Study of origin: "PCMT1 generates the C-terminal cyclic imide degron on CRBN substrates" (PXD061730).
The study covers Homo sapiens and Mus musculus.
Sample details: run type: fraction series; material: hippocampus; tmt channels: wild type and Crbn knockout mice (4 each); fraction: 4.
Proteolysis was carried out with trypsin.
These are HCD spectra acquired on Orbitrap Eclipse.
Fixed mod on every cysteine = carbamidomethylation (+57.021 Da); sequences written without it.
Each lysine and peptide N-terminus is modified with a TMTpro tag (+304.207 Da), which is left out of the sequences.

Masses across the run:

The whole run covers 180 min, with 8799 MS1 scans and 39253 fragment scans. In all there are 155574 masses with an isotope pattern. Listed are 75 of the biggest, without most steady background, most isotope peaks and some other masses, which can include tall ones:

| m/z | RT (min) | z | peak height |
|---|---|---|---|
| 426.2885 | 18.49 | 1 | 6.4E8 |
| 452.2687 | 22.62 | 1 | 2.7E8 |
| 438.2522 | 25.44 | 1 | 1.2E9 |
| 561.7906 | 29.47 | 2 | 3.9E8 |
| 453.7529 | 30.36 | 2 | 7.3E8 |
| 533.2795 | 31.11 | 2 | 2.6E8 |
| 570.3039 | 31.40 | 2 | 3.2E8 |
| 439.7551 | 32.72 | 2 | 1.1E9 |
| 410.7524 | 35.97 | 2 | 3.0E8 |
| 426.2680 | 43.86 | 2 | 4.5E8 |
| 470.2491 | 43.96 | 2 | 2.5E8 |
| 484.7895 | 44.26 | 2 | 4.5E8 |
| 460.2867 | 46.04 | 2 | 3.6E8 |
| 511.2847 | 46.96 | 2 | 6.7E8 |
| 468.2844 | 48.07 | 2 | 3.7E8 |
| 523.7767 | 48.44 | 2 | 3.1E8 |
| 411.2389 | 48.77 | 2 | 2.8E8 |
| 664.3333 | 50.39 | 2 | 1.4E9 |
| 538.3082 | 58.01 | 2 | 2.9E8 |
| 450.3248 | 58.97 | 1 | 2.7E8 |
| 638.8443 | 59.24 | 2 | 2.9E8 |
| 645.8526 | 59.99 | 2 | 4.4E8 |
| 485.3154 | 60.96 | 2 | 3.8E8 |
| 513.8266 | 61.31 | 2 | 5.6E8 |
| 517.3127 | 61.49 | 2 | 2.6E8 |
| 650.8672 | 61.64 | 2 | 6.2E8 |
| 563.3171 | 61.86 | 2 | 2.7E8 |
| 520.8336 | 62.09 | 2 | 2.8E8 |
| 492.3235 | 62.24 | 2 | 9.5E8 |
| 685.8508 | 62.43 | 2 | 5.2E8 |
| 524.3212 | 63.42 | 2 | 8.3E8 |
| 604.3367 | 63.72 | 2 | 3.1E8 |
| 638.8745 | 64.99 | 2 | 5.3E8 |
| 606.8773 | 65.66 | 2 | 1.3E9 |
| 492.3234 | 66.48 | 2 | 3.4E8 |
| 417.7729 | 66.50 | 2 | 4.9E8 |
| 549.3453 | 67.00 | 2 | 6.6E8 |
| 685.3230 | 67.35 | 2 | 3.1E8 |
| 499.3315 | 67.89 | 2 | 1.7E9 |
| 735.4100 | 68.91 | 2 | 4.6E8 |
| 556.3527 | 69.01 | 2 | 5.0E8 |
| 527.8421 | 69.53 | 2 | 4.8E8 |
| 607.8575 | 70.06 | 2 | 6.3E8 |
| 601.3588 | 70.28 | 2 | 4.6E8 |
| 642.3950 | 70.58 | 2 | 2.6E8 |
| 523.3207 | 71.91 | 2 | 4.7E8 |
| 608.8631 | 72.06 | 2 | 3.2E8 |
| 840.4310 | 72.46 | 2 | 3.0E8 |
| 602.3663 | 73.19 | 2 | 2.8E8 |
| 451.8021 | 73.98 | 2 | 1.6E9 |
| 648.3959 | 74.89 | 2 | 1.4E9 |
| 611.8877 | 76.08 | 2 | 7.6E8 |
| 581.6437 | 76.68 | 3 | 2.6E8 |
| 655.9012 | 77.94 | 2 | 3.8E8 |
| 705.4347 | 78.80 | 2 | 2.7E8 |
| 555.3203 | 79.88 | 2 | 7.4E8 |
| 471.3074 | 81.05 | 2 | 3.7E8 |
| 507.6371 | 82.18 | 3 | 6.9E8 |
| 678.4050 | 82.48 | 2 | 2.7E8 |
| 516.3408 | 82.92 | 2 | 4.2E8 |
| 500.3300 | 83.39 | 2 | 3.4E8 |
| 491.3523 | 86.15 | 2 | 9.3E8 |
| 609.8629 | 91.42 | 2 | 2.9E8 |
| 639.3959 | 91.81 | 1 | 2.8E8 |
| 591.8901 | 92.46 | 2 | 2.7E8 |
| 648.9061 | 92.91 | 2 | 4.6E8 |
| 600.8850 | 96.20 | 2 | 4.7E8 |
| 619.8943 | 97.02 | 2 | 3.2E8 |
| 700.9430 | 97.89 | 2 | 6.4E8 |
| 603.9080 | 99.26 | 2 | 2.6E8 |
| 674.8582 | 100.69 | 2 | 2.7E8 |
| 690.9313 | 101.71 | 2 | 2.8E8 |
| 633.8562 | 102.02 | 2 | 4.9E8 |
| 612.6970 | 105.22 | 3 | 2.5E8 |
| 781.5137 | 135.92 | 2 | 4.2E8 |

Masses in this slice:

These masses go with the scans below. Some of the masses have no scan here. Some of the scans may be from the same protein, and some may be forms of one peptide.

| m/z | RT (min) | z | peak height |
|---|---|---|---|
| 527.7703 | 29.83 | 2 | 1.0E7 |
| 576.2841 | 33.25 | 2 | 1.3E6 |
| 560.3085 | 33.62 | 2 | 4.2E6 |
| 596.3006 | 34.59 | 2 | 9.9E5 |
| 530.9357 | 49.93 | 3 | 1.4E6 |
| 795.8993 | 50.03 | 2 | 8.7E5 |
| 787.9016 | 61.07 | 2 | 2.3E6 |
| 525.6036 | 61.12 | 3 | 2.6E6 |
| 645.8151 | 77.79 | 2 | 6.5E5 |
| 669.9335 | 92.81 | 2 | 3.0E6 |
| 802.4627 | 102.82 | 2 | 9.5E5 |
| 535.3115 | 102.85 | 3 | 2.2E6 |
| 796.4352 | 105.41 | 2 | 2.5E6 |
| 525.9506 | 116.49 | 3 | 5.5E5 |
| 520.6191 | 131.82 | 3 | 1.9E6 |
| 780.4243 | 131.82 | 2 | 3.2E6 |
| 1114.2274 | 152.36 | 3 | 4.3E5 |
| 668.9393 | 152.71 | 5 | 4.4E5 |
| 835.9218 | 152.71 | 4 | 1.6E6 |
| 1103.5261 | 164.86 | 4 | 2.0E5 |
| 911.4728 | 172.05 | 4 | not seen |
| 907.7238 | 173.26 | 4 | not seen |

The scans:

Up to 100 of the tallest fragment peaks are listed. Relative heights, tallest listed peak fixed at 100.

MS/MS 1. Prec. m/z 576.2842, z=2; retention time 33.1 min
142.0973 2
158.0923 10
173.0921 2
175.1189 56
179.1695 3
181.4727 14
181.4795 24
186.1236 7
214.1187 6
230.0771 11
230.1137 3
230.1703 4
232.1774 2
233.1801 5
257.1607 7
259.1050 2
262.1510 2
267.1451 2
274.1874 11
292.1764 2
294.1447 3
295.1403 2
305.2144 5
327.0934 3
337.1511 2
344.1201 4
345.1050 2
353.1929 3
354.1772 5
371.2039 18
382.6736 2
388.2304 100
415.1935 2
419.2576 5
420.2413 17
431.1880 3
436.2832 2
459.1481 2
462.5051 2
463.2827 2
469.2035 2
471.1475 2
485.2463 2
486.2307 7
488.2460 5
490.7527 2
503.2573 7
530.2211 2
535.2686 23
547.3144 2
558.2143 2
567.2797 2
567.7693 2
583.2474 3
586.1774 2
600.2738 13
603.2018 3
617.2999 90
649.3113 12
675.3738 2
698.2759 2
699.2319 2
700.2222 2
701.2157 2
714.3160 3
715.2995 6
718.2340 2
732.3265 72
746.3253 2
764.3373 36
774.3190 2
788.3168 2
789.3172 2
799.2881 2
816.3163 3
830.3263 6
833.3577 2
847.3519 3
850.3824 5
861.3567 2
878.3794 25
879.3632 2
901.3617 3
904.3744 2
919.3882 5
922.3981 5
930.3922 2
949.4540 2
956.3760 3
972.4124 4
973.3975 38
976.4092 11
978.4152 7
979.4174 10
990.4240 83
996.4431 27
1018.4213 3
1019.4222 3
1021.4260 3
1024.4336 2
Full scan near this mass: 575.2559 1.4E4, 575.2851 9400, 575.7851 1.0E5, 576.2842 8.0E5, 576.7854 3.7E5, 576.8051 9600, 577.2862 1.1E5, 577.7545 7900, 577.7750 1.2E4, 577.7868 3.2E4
Proposed peptides:
  DDNDNVR [near certain]
Source protein: OTU domain-containing protein 7B (Otud7b, B2RUR8)
Explained peaks: 158.0923 y1-NH3 | 175.1189 y1 | 186.1236 int. NV-CO | 214.1187 int. NV | 230.0771 int. DN | 257.1607 y2-NH3 | 274.1874 y2 | 305.2144 cleaved tag | 344.1201 int. NDN | 345.1050 int. DND | 371.2039 y3-NH3 | 388.2304 y3 | 420.2413 b1 | 459.1481 int. DNDN | 485.2463 y4-H2O | 486.2307 y4-NH3 | 503.2573 y4 | 535.2686 b2 | 567.2797 prec-H2O 2+ | 567.7693 prec-NH3 2+ | 600.2738 y5-NH3 | 617.2999 y5 | 649.3113 b3 | 714.3160 y6-H2O | 715.2995 y6-NH3 | 732.3265 y6 | 746.3253 b4-H2O | 764.3373 b4 | 850.3824 a5 | 861.3567 b5-NH3 | 878.3794 b5

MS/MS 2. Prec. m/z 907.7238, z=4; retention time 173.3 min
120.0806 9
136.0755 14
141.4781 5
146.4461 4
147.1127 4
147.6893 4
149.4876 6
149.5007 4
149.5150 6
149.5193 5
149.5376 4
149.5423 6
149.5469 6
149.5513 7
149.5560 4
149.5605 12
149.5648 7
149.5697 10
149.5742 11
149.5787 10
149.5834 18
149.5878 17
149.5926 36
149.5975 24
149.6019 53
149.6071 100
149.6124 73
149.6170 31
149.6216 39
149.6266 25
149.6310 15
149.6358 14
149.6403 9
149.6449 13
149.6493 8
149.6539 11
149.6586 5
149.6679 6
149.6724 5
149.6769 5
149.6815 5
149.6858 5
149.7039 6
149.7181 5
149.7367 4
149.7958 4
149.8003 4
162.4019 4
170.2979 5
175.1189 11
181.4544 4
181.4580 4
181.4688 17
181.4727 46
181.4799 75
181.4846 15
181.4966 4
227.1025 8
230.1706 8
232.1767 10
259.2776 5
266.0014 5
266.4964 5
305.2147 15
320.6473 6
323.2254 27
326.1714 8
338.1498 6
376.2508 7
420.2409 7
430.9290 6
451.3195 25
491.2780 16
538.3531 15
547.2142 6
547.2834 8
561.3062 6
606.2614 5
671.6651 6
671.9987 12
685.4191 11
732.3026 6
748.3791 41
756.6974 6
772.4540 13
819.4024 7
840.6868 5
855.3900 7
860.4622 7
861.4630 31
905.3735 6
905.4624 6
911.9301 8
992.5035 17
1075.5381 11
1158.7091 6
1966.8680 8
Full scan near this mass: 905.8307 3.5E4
Proposed peptides:
  ADQELMTYSHDNIICGITSVSFSKSGR via the M+3 peak [very likely]
Source protein: Guanine nucleotide-binding protein G(I)/G(S)/G(T) subunit beta-1 (Gnb1, P62874)
Explained peaks: 120.0806 imm. F | 136.0755 imm. Y | 175.1189 y1 | 305.2147 cleaved tag | 376.2508 b1 | 420.2409 y9 3+ | 491.2780 b2 | 748.3791 b4 | 855.3900 b12 2+ | 861.4630 b5 | 911.9301 b13 2+ | 992.5035 b6 | 1075.5381 b7-H2O

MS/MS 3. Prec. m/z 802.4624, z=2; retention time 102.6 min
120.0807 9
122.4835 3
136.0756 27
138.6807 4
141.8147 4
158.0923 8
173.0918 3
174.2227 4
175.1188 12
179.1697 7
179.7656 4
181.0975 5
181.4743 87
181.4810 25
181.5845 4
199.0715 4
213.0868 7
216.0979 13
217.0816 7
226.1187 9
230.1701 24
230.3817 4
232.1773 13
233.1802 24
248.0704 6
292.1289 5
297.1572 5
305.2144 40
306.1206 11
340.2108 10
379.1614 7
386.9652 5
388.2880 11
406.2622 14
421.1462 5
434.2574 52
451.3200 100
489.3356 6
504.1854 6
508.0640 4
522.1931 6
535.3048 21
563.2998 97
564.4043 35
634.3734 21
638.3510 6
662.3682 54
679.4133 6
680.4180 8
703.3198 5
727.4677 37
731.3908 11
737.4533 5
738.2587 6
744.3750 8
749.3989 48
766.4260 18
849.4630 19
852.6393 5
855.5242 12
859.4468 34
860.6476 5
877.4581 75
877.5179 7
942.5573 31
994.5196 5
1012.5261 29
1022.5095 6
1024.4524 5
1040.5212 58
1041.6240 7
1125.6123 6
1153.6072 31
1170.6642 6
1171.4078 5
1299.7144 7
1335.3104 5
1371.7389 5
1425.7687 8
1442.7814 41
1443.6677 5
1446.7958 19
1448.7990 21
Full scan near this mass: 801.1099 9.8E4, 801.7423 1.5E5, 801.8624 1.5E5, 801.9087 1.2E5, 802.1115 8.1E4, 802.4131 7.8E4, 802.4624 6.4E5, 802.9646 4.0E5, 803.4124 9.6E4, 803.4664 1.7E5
Proposed peptides:
  EEVSQYLK [near certain]
Source protein: Putative peptidyl-tRNA hydrolase PTRHD1 (Ptrhd1, D3Z4S3)
Explained peaks: 136.0756 imm. Y | 216.0979 int. SQ | 292.1289 int. QY | 305.2144 cleaved tag | 379.1614 int. SQY | 406.2622 a1 | 434.2574 b1 | 451.3200 y1 | 535.3048 a2 | 563.2998 b2 | 564.4043 y2 | 634.3734 a3 | 662.3682 b3 | 727.4677 y3 | 731.3908 b4-H2O | 749.3989 b4 | 849.4630 a5 | 855.5242 y4 | 859.4468 b5-H2O | 877.4581 b5 | 942.5573 y5 | 1012.5261 a6 | 1022.5095 b6-H2O | 1040.5212 b6 | 1041.6240 y6 | 1125.6123 a7 | 1153.6072 b7 | 1170.6642 y7

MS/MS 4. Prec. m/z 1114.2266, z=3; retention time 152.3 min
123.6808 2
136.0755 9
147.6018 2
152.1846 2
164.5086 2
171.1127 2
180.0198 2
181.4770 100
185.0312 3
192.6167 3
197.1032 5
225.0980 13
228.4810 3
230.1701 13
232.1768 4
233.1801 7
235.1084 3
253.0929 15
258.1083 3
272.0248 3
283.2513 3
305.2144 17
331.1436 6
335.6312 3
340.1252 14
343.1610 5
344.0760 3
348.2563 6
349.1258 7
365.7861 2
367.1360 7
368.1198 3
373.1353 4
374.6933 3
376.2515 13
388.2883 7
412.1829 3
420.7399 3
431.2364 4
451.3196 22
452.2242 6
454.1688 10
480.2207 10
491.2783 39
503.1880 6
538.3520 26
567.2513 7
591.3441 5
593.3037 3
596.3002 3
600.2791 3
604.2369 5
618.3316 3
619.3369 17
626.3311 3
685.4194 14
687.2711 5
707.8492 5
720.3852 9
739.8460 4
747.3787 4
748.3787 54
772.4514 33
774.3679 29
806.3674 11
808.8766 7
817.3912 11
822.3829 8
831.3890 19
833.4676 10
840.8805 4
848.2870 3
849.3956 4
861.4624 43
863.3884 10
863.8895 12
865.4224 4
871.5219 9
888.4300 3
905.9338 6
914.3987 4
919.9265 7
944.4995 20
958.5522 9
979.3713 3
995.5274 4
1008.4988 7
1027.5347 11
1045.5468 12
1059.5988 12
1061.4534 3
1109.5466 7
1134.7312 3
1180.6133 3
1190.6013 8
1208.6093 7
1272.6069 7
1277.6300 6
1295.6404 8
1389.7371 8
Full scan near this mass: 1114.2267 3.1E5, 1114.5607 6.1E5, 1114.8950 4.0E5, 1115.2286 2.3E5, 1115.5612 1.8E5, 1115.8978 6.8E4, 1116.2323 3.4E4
Proposed peptides:
  ADQELM(ox)TYSHDNIICGITSVSFSK [near certain]
Source protein: Guanine nucleotide-binding protein G(I)/G(S)/G(T) subunit beta-1 (Gnb1, P62874)
Explained peaks: 136.0755 imm. Y | 305.2144 cleaved tag | 331.1436 int. ICG | 340.1252 int. SHD | 343.1610 int. DNI | 348.2563 a1 | 367.1360 int. HDN | 373.1353 int. DQE | 376.2515 b1 | 451.3196 y1 | 454.1688 int. SHDN | 480.2207 int. HDNI | 491.2783 b2 | 503.1880 int. YSHD | 538.3520 y2 | 591.3441 a3 | 619.3369 b3 | 685.4194 y3 | 720.3852 a4 | 739.8460 b10-H2O 2+ | 748.3787 b4 | 772.4514 y4 | 806.3674 b11 2+ | 833.4676 a5 | 861.4624 b5 | 863.3884 b12 2+ | 863.8895 b12 2+ iso1 | 871.5219 y5 | 919.9265 b13 2+ | 944.4995 b6-CH4SO | 958.5522 y6 | 1008.4988 b6 | 1045.5468 b7-CH4SO | 1059.5988 y7 | 1109.5466 b7 | 1208.6093 b8-CH4SO | 1272.6069 b8 | 1295.6404 b9-CH4SO | 1389.7371 y10

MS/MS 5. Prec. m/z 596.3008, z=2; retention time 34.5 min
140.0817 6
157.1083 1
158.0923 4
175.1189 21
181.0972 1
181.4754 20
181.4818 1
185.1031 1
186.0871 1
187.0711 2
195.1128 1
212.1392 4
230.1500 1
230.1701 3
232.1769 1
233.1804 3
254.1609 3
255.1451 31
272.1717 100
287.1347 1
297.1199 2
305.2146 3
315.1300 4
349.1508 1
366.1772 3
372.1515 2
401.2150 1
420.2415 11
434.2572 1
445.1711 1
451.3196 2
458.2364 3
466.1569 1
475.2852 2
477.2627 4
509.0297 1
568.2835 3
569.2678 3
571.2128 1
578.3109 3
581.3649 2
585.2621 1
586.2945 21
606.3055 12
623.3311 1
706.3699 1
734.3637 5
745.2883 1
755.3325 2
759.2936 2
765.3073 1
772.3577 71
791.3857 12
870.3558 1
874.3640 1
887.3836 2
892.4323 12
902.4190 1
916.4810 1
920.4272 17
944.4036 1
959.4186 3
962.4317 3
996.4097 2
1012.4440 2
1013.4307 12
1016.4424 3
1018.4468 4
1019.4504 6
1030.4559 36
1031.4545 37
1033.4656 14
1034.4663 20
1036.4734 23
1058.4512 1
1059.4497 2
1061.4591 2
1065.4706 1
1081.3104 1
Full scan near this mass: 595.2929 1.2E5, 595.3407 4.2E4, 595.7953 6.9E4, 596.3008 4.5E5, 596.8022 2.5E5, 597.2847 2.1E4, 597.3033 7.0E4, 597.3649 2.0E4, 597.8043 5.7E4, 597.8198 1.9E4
Proposed peptides:
  DGEQGEPR [near certain]
Source protein: Nuclear receptor corepressor 2 (Ncor2, Q9WU42)
Explained peaks: 157.1083 y1-H2O | 158.0923 y1-NH3 | 175.1189 y1 | 186.0871 int. QG | 187.0711 int. GE | 254.1609 y2-H2O | 255.1451 y2-NH3 | 272.1717 y2 | 297.1199 int. GEQ-H2O | 305.2146 cleaved tag | 315.1300 int. GEQ | 372.1515 int. GEQG | 401.2150 y3 | 420.2415 b1 | 458.2364 y4 | 477.2627 b2 | 568.2835 y5-H2O | 569.2678 y5-NH3 | 578.3109 a3 | 586.2945 y5 | 606.3055 b3 | 706.3699 a4 | 734.3637 b4 | 755.3325 y7-NH3 | 772.3577 y7 | 791.3857 b5 | 892.4323 a6 | 902.4190 b6-H2O | 920.4272 b6

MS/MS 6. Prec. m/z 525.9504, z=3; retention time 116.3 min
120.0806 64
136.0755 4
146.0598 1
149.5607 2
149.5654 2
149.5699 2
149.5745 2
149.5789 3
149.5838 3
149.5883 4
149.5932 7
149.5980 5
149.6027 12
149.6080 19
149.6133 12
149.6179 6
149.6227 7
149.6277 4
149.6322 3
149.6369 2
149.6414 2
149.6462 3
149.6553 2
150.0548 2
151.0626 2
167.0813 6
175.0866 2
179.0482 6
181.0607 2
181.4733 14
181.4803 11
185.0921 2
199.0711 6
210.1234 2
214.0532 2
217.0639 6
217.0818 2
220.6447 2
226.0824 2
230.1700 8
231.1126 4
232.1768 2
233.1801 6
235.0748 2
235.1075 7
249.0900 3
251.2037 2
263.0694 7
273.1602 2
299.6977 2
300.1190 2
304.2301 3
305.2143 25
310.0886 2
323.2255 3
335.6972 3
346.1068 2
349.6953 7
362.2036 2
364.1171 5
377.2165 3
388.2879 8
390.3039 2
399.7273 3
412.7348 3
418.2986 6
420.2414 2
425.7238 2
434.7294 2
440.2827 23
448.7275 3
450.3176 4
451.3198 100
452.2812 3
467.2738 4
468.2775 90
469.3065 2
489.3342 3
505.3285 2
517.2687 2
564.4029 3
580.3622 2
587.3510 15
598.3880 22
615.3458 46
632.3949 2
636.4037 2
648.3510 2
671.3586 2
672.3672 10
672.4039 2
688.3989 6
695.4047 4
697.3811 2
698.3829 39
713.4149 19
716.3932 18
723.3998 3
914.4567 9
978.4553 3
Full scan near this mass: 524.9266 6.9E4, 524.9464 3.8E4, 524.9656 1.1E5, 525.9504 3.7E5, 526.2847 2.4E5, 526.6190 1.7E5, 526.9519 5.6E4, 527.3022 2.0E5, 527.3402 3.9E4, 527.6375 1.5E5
Proposed peptides:
  YFTM(ox)DFK [near certain]
Source protein: Pituitary adenylate cyclase-activating polypeptide type I receptor (Adcyap1r1, P70205)
Explained peaks: 120.0806 imm. F | 136.0755 imm. Y | 235.0748 int. M(ox)D-CO | 249.0900 int. TM(ox) | 263.0694 int. M(ox)D | 299.6977 y2 2+ | 305.2143 cleaved tag | 346.1068 int. TM(ox)D-H2O | 364.1171 int. TM(ox)D | 440.2827 a1 | 451.3198 y1 | 468.2775 b1 | 587.3510 a2 | 598.3880 y2 | 615.3458 b2 | 688.3989 a3 | 695.4047 y3-H2O | 698.3829 b3-H2O | 713.4149 y3 | 716.3932 b3 | 914.4567 b5-CH4SO | 978.4553 b5

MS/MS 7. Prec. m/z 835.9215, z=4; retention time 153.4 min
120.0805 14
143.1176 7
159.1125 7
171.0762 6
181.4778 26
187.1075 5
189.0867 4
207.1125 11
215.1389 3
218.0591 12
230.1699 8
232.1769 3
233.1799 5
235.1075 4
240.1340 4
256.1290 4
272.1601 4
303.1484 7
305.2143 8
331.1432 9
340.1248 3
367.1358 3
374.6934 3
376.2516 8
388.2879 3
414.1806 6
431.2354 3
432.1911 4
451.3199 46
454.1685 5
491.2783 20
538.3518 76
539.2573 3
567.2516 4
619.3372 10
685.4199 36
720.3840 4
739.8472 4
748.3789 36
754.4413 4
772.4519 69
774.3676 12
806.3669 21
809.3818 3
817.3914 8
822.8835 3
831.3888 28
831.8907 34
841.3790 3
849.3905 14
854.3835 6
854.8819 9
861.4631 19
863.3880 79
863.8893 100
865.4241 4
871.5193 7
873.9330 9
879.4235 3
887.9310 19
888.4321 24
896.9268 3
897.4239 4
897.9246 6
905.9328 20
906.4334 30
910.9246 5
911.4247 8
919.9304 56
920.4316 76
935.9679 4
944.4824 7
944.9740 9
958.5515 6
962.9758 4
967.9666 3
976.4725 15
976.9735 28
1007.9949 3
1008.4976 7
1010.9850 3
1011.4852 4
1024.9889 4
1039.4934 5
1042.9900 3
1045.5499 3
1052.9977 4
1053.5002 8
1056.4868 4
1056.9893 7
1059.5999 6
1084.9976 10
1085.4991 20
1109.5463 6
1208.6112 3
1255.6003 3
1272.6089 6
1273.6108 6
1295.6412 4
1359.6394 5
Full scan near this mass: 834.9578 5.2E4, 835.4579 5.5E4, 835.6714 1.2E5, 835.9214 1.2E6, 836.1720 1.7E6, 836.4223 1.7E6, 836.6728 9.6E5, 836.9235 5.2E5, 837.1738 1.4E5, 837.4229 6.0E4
The same neutral mass as scan 4, in a different charge state. Shared peaks include scan 4's b13 2+, y1, y2, y3, y4, y5, y6 and y7.
Proposed peptides:
  ADQELM(ox)TYSHDNIICGITSVSFSK [near certain]
Source protein: Guanine nucleotide-binding protein G(I)/G(S)/G(T) subunit beta-1 (Gnb1, P62874)
Explained peaks: 120.0805 imm. F | 159.1125 int. SV-CO | 171.0762 int. TS-H2O | 187.1075 int. SV | 189.0867 int. TS | 207.1125 int. SF-CO | 215.1389 int. IT | 218.0591 int. CG | 235.1075 int. SF | 272.1601 int. GIT | 305.2143 cleaved tag | 331.1432 int. ICG | 340.1248 int. SHD | 367.1358 int. HDN | 376.2516 b1 | 432.1911 int. CGIT | 451.3199 y1 | 454.1685 int. SHDN | 491.2783 b2 | 538.3518 y2 | 619.3372 b3 | 685.4199 y3 | 720.3840 a4 | 739.8472 b10-H2O 2+ | 748.3789 b4 | 754.4413 y4-H2O | 772.4519 y4 | 806.3669 b11 2+ | 854.3835 b12-H2O 2+ | 854.8819 b12-NH3 2+ | 861.4631 b5 | 863.3880 b12 2+ | 863.8893 b12 2+ iso1 | 871.5193 y5 | 910.9246 b13-H2O 2+ | 911.4247 b13-NH3 2+ | 919.9304 b13 2+ | 920.4316 b13 2+ iso1 | 958.5515 y6 | 967.9666 b14-NH3 2+ | 976.4725 b14 2+ | 976.9735 b14 2+ iso1 | 1008.4976 b6 | 1045.5499 b7-CH4SO | 1056.4868 b15 2+ | 1056.9893 b15 2+ iso1 | 1059.5999 y7 | 1084.9976 b16 2+ | 1085.4991 b16 2+ iso1 | 1109.5463 b7 | 1208.6112 b8-CH4SO | 1272.6089 b8 | 1273.6108 b8 iso1 | 1295.6412 b9-CH4SO | 1359.6394 b9

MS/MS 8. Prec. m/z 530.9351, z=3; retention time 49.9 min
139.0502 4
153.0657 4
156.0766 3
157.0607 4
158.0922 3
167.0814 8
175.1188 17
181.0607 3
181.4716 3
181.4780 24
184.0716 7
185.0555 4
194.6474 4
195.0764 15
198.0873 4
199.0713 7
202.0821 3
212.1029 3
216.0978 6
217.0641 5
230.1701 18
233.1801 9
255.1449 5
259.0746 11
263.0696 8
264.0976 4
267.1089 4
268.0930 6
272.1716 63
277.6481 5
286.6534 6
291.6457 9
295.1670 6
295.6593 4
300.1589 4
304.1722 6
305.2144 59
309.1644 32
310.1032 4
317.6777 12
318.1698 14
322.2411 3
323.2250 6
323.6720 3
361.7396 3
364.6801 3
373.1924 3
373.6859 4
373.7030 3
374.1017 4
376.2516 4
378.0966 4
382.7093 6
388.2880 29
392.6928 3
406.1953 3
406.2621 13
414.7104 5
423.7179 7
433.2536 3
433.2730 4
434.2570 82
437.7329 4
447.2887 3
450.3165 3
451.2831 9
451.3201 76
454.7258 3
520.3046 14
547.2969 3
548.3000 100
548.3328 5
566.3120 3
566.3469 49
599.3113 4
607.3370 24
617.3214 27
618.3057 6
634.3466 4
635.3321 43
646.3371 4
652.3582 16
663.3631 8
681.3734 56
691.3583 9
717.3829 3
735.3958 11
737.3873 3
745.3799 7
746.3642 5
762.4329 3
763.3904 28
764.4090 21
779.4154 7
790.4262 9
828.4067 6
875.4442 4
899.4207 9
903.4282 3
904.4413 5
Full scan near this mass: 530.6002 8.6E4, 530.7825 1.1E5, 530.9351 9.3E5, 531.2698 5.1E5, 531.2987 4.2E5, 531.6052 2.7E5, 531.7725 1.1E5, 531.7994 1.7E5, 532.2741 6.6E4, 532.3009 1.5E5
Proposed peptides:
  ENSQM(ox)DDK [near certain]
Source protein: Vacuolar protein sorting-associated protein 35 (Vps35, Q9EQH3)
Explained peaks: 184.0716 int. NS-H2O | 198.0873 int. SQ-H2O | 202.0821 int. NS | 216.0978 int. SQ | 263.0696 int. M(ox)D | 305.2144 cleaved tag | 378.0966 int. M(ox)DD | 382.7093 y4-CH4SO 2+ | 406.1953 y4-NH3 2+ | 406.2621 a1 | 414.7104 y4 2+ | 434.2570 b1 | 451.3201 y1 | 520.3046 a2 | 548.3000 b2 | 548.3328 y2-H2O | 566.3469 y2 | 607.3370 a3 | 617.3214 b3-H2O | 618.3057 b3-NH3 | 635.3321 b3 | 663.3631 y3-H2O | 681.3734 y3 | 735.3958 a4 | 745.3799 b4-H2O | 746.3642 b4-NH3 | 763.3904 b4 | 764.4090 y4-CH4SO | 828.4067 y4

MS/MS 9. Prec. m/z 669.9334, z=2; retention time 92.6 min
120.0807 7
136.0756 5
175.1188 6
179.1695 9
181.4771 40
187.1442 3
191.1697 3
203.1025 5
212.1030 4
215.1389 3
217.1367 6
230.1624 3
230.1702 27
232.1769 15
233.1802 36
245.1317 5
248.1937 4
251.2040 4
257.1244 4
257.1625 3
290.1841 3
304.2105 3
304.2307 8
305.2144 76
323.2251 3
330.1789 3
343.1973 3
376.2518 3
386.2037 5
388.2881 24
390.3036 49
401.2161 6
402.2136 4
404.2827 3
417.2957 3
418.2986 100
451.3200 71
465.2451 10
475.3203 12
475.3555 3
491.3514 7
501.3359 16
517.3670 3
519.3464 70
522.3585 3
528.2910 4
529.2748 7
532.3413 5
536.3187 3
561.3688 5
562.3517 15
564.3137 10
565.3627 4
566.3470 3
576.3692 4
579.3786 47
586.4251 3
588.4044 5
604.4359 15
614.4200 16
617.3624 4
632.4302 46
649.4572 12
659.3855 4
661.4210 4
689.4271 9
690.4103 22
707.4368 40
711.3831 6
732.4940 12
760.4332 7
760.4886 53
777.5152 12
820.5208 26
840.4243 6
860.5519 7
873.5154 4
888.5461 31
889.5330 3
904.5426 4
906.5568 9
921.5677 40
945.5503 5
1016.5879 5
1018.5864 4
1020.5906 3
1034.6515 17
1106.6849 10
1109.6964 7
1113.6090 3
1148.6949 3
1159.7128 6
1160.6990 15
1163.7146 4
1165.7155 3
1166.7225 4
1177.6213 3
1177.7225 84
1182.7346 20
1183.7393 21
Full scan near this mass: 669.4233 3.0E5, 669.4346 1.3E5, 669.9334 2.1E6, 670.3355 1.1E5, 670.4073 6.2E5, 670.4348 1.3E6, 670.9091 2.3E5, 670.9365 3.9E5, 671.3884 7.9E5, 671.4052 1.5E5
Proposed peptides:
  ITLAGQK [toss-up]
Source protein: Zinc finger B-box domain-containing protein 1 (ZBBX, A8MT70, Homo sapiens), if the peptide is right
Explained peaks: 187.1442 int. TL-CO | 215.1389 int. TL | 257.1244 int. AGQ | 305.2144 cleaved tag | 343.1973 int. TLAG | 390.3036 a1 | 418.2986 b1 | 451.3200 y1 | 491.3514 a2 | 501.3359 b2-H2O | 519.3464 b2 | 561.3688 y2-H2O | 562.3517 y2-NH3 | 579.3786 y2 | 604.4359 a3 | 614.4200 b3-H2O | 632.4302 b3 | 661.4210 prec-NH3 2+ | 689.4271 y4-H2O | 690.4103 y4-NH3 | 707.4368 y4 | 732.4940 a5 | 760.4886 b5 | 820.5208 y5 | 860.5519 a6 | 888.5461 b6 | 904.5426 y6-NH3 | 921.5677 y6

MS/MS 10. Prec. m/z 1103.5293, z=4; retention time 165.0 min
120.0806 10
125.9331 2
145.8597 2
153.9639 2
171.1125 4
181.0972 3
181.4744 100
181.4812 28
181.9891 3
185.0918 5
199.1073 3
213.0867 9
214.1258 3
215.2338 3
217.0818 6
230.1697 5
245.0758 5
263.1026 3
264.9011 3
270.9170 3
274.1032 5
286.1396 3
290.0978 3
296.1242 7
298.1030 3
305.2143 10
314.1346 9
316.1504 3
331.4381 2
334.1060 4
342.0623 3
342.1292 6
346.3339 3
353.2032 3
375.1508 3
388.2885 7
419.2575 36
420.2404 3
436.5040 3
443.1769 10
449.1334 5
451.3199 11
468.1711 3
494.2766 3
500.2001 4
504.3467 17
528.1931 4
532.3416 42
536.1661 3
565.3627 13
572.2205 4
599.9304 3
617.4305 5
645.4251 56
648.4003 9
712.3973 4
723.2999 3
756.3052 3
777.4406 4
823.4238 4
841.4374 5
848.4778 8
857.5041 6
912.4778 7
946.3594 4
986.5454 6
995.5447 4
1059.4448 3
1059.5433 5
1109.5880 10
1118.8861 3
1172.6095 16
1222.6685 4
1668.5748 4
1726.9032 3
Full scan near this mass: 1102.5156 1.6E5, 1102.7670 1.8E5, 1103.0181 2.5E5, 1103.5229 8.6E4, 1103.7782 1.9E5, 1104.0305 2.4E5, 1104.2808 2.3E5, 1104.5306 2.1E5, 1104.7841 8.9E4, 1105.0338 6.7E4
Proposed peptides:
  NILPDEGEPTDEETTGDISDSMDFVLLNFAEM(ox)NK [very likely]
Source protein: Vacuolar protein sorting-associated protein 35 (Vps35, Q9EQH3)
Explained peaks: 120.0806 imm. F | 274.1032 int. TGD | 286.1396 int. GDI | 290.0978 int. SDS | 296.1242 int. PTD-H2O | 305.2143 cleaved tag | 314.1346 int. PTD | 316.1504 int. DIS | 334.1060 int. DSM | 342.1292 int. PDE | 375.1508 int. TTGD | 419.2575 b1 | 443.1769 int. EPTD | 449.1334 int. DSMD | 451.3199 y1 | 504.3467 a2 | 528.1931 int. PDEGE | 532.3416 b2 | 565.3627 y2 | 572.2205 int. PTDEE | 617.4305 a3 | 645.4251 b3 | 648.4003 y3-CH4SO | 712.3973 y3 | 777.4406 y4-CH4SO | 823.4238 y4-H2O | 841.4374 y4 | 848.4778 y5-CH4SO | 857.5041 b5 | 912.4778 y5 | 986.5454 b6 | 995.5447 y6-CH4SO | 1059.5433 y6 | 1109.5880 y7-CH4SO | 1172.6095 b8 | 1222.6685 y8-CH4SO

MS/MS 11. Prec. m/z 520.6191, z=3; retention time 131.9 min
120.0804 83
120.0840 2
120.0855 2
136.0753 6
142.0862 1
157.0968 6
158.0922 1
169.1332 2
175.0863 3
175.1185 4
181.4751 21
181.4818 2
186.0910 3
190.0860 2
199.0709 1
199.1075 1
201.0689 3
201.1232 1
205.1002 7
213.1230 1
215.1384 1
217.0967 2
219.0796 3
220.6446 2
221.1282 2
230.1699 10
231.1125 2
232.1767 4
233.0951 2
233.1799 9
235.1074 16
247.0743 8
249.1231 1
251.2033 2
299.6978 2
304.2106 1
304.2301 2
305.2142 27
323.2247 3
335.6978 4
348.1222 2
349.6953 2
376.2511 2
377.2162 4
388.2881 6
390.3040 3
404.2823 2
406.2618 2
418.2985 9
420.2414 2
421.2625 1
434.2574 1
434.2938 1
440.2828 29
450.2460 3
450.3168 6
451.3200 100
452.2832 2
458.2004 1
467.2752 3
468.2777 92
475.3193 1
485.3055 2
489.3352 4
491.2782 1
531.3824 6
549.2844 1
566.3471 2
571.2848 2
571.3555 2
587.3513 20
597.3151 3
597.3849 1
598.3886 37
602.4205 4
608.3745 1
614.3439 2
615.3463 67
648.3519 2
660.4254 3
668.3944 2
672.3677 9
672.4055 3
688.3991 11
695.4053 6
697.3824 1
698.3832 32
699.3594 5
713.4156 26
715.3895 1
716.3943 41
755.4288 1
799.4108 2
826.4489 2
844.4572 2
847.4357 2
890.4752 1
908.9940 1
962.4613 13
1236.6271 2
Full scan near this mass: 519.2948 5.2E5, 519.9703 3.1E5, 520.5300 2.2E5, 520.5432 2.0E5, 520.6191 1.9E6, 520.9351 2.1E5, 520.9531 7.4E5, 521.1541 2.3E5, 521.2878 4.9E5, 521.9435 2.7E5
Compared with scan 6, this peptide measures about 15.99 Da lighter. Shared peaks include that scan's b1, b2, b3, y1, y2, y2 2+ and y3. Moved by the same mass: scan 6's b5 to 962.4613.
Proposed peptides:
  YFTMDFK [near certain]
Source protein: Pituitary adenylate cyclase-activating polypeptide type I receptor (Adcyap1r1, P70205)
Explained peaks: 120.0804 imm. F | 136.0753 imm. Y | 205.1002 int. TM-CO | 219.0796 int. MD-CO | 221.1282 int. FT-CO | 231.1125 int. FT-H2O | 233.0951 int. TM | 247.0743 int. MD | 249.1231 int. FT | 299.6978 y2 2+ | 305.2142 cleaved tag | 348.1222 int. TMD | 434.2938 y1-NH3 | 440.2828 a1 | 451.3200 y1 | 468.2777 b1 | 587.3513 a2 | 598.3886 y2 | 615.3463 b2 | 688.3991 a3 | 695.4053 y3-H2O | 698.3832 b3-H2O | 713.4156 y3 | 716.3943 b3 | 826.4489 y4-H2O | 844.4572 y4 | 847.4357 b4 | 962.4613 b5
Likely also present: ILETTTFFQR, 3+, precursor 520.63. Ions: 175.1185 y1 | 450.2460 y3 | 531.3824 b2 | 597.3151 y4 | 660.4254 b3 | 799.4108 y6

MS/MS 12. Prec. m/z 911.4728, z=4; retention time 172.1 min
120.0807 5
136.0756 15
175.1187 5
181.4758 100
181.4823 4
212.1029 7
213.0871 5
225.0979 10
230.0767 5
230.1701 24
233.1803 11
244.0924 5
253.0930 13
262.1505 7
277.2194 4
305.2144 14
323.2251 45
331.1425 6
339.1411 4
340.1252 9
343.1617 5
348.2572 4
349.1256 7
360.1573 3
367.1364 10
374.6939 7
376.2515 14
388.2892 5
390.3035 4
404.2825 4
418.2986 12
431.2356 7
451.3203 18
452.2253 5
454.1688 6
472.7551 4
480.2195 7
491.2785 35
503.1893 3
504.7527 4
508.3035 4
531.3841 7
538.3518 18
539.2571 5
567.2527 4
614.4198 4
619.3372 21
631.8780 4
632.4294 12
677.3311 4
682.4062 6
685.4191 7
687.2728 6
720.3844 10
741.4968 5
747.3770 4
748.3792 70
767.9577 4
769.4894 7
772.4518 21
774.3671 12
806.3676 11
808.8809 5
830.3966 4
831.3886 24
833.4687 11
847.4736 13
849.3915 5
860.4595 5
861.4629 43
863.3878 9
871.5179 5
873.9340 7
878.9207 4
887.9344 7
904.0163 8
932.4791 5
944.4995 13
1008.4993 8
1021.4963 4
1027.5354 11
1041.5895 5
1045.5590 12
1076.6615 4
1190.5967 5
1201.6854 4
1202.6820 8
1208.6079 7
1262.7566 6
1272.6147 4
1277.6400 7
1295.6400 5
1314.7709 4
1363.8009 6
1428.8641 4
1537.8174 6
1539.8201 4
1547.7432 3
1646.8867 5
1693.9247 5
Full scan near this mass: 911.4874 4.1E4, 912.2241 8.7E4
Proposed peptides:
  ADQELM(ox)TYSHDNIICGITSVSFSKSGR via the M+2 peak [very likely]
Source protein: Guanine nucleotide-binding protein G(I)/G(S)/G(T) subunit beta-1 (Gnb1, P62874)
Explained peaks: 120.0807 imm. F | 136.0756 imm. Y | 175.1187 y1 | 305.2144 cleaved tag | 331.1425 int. ICG | 340.1252 int. SHD | 343.1617 int. DNI | 348.2572 a1 | 367.1364 int. HDN | 376.2515 b1 | 454.1688 int. SHDN | 480.2195 int. HDNI | 491.2785 b2 | 503.1893 int. YSHD | 619.3372 b3 | 720.3844 a4 | 748.3792 b4 | 806.3676 b11 2+ | 833.4687 a5 | 861.4629 b5 | 863.3878 b12 2+ | 944.4995 b6-CH4SO | 1008.4993 b6 | 1208.6079 b8-CH4SO | 1272.6147 b8 | 1295.6400 b9-CH4SO

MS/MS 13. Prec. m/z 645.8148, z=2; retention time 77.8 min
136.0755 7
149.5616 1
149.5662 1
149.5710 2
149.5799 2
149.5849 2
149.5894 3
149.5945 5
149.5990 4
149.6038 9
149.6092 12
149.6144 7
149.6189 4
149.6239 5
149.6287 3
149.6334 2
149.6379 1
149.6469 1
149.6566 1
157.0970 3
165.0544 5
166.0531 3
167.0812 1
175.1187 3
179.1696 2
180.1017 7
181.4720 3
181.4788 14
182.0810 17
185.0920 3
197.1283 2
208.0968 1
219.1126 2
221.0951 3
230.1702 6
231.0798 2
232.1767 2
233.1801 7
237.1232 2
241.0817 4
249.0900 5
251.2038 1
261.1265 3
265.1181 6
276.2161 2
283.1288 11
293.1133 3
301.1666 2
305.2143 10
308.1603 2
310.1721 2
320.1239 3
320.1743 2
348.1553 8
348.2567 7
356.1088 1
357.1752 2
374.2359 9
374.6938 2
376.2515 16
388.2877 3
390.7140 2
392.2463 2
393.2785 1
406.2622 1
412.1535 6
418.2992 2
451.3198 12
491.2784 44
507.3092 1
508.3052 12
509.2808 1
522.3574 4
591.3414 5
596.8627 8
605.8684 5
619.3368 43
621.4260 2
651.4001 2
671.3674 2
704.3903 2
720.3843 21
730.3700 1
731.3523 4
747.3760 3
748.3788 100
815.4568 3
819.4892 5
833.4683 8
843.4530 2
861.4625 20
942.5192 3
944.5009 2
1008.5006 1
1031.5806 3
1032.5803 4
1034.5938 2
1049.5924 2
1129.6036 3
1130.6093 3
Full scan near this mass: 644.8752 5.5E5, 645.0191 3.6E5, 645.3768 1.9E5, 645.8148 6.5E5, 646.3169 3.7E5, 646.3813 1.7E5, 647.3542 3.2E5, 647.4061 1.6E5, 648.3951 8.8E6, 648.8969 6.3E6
Relative to scan 7, this peptide measures about 2050.04 Da lighter. Recurring here: that scan's b1, b2, b3, b4, b5 and b6.
Proposed peptides:
  ADQELM(ox)TY [near certain]
Source protein: Guanine nucleotide-binding protein G(I)/G(S)/G(T) subunit beta-1 (Gnb1, P62874)
Explained peaks: 136.0755 imm. Y | 182.0810 y1 | 221.0951 int. M(ox)T-CO | 231.0798 int. M(ox)T-H2O | 249.0900 int. M(ox)T | 261.1265 int. LM(ox) | 265.1181 y2-H2O | 283.1288 y2 | 305.2143 cleaved tag | 348.2567 a1 | 376.2515 b1 | 412.1535 y3-H2O | 491.2784 b2 | 591.3414 a3 | 619.3368 b3 | 720.3843 a4 | 730.3700 b4-H2O | 731.3523 b4-NH3 | 748.3788 b4 | 833.4683 a5 | 843.4530 b5-H2O | 861.4625 b5 | 944.5009 b6-CH4SO | 1008.5006 b6

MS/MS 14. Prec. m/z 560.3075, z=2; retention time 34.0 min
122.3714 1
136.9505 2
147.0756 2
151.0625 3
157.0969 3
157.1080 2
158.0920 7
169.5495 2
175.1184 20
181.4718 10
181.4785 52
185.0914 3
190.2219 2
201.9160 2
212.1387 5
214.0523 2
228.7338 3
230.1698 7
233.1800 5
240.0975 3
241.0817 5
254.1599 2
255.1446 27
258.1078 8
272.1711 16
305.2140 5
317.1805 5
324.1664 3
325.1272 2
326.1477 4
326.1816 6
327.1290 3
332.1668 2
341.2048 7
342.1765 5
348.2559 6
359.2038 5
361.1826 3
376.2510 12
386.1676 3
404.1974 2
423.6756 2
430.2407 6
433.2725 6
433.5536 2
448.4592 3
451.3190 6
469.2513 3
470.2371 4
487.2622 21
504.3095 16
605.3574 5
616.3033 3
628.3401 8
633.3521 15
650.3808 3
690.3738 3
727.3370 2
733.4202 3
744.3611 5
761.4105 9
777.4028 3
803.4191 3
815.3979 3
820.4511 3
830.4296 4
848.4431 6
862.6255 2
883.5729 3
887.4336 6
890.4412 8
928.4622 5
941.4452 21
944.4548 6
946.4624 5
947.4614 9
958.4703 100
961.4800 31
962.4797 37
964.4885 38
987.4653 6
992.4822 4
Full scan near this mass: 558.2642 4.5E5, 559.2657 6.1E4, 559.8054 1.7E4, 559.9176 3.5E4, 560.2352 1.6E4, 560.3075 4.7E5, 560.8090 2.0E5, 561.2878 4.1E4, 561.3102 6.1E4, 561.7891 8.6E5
Proposed peptides:
  AQEQSPR [near certain]
Source protein: Cytokine-like nuclear factor N-PAC (Glyr1, Q922P9)
Explained peaks: 157.1080 y1-H2O | 158.0920 y1-NH3 | 175.1184 y1 | 254.1599 y2-H2O | 255.1446 y2-NH3 | 272.1711 y2 | 305.2140 cleaved tag | 342.1765 y3-NH3 | 348.2559 a1 | 359.2038 y3 | 376.2510 b1 | 386.1676 int. QEQ | 469.2513 y4-H2O | 470.2371 y4-NH3 | 487.2622 y4 | 504.3095 b2 | 605.3574 a3 | 616.3033 y5 | 633.3521 b3 | 727.3370 y6-NH3 | 733.4202 a4 | 744.3611 y6 | 761.4105 b4 | 820.4511 a5 | 830.4296 b5-H2O | 848.4431 b5 | 928.4622 b6-NH3

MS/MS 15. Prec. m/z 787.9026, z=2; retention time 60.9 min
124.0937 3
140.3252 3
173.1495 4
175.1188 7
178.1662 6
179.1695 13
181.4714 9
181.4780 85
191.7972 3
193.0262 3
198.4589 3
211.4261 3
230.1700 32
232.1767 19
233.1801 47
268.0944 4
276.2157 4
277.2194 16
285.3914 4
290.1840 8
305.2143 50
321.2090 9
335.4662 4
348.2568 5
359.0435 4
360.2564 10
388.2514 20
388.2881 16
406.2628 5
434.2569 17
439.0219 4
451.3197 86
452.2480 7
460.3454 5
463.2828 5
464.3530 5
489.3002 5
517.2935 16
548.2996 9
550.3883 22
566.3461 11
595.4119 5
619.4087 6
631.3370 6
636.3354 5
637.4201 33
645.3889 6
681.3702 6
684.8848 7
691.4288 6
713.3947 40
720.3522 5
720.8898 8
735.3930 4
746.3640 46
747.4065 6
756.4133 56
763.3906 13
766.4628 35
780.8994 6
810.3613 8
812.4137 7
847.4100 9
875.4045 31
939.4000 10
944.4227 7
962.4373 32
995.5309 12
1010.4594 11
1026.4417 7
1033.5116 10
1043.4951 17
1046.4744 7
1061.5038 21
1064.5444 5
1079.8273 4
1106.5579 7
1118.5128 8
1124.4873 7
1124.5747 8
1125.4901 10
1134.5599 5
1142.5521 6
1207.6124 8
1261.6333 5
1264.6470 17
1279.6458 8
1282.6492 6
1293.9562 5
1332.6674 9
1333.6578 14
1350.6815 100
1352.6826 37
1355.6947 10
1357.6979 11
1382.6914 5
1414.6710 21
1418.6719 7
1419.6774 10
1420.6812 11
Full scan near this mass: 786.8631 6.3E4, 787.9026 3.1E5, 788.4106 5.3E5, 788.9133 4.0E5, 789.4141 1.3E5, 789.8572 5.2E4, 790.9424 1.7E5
Compared with scan 8, this peptide measures about 15.99 Da lighter. The peaks in common include that scan's b1, b2, b4, y1, y2 and y3. Moved by the same mass: that scan's y4 to 812.4137.
Proposed peptides:
  ENSQMDDK [near certain]
Source protein: Vacuolar protein sorting-associated protein 35 (Vps35, Q9EQH3)
Explained peaks: 305.2143 cleaved tag | 406.2628 a1 | 434.2569 b1 | 451.3197 y1 | 548.2996 b2 | 566.3461 y2 | 681.3702 y3 | 735.3930 a4 | 746.3640 b4-NH3 | 763.3906 b4 | 812.4137 y4 | 1124.4873 b7
Likely also present: M(ox)ENDESVK, 2+, precursor 788.41. Ions: 550.3883 y2 | 637.4201 y3 | 766.4628 y4 | 810.3613 b4 | 939.4000 b5 | 995.5309 y6 | 1026.4417 b6 | 1124.5747 y7

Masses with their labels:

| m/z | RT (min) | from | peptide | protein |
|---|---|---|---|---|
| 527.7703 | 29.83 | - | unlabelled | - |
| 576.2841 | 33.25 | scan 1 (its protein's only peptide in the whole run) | DDNDNVR | Otud7b (rests on one peptide) |
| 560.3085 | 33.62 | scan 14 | AQEQSPR | Glyr1 |
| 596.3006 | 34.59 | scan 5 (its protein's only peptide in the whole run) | DGEQGEPR | Ncor2 (rests on one peptide) |
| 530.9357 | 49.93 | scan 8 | ENSQM(ox)DDK | Vps35 |
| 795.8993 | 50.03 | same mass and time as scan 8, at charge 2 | ENSQM(ox)DDK | Vps35 |
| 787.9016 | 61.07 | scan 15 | ENSQMDDK | Vps35 |
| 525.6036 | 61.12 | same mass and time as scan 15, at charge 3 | ENSQMDDK | Vps35 |
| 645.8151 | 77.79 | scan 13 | ADQELM(ox)TY | Gnb1 |
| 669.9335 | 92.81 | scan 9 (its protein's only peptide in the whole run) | ITLAGQK (only a guess) | ZBBX, if the peptide is right (rests on one peptide) |
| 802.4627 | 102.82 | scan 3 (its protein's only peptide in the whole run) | EEVSQYLK | Ptrhd1 (rests on one peptide) |
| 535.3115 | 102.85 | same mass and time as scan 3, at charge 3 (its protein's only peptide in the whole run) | EEVSQYLK | Ptrhd1 (rests on one peptide) |
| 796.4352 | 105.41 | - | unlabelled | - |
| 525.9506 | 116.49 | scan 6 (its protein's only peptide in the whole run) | YFTM(ox)DFK | Adcyap1r1 (rests on one peptide) |
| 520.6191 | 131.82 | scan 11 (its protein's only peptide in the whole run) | YFTMDFK | Adcyap1r1 (rests on one peptide) |
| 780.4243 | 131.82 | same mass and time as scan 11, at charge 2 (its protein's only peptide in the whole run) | YFTMDFK | Adcyap1r1 (rests on one peptide) |
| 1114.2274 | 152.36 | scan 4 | ADQELM(ox)TYSHDNIICGITSVSFSK | Gnb1 |
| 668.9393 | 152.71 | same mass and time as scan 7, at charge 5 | ADQELM(ox)TYSHDNIICGITSVSFSK | Gnb1 |
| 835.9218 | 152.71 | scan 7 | ADQELM(ox)TYSHDNIICGITSVSFSK | Gnb1 |
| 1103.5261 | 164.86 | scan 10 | NILPDEGEPTDEETTGDISDSMDFVLLNFAEM(ox)NK | Vps35 |
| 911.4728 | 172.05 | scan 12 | ADQELM(ox)TYSHDNIICGITSVSFSKSGR via the M+2 peak | Gnb1 |
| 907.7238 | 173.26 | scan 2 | ADQELMTYSHDNIICGITSVSFSKSGR via the M+3 peak | Gnb1 |

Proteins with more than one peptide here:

- Scans 2, 4, 7, 12 and 13: 3 peptides of Guanine nucleotide-binding protein G(I)/G(S)/G(T) subunit beta-1 (Gnb1, P62874). These scans cover residues 257-283 of its 340 residues.
- Scans 8, 10 and 15: 2 peptides of Vacuolar protein sorting-associated protein 35 (Vps35, Q9EQH3). These scans cover residues 159-192 and 545-552 of its 796 residues.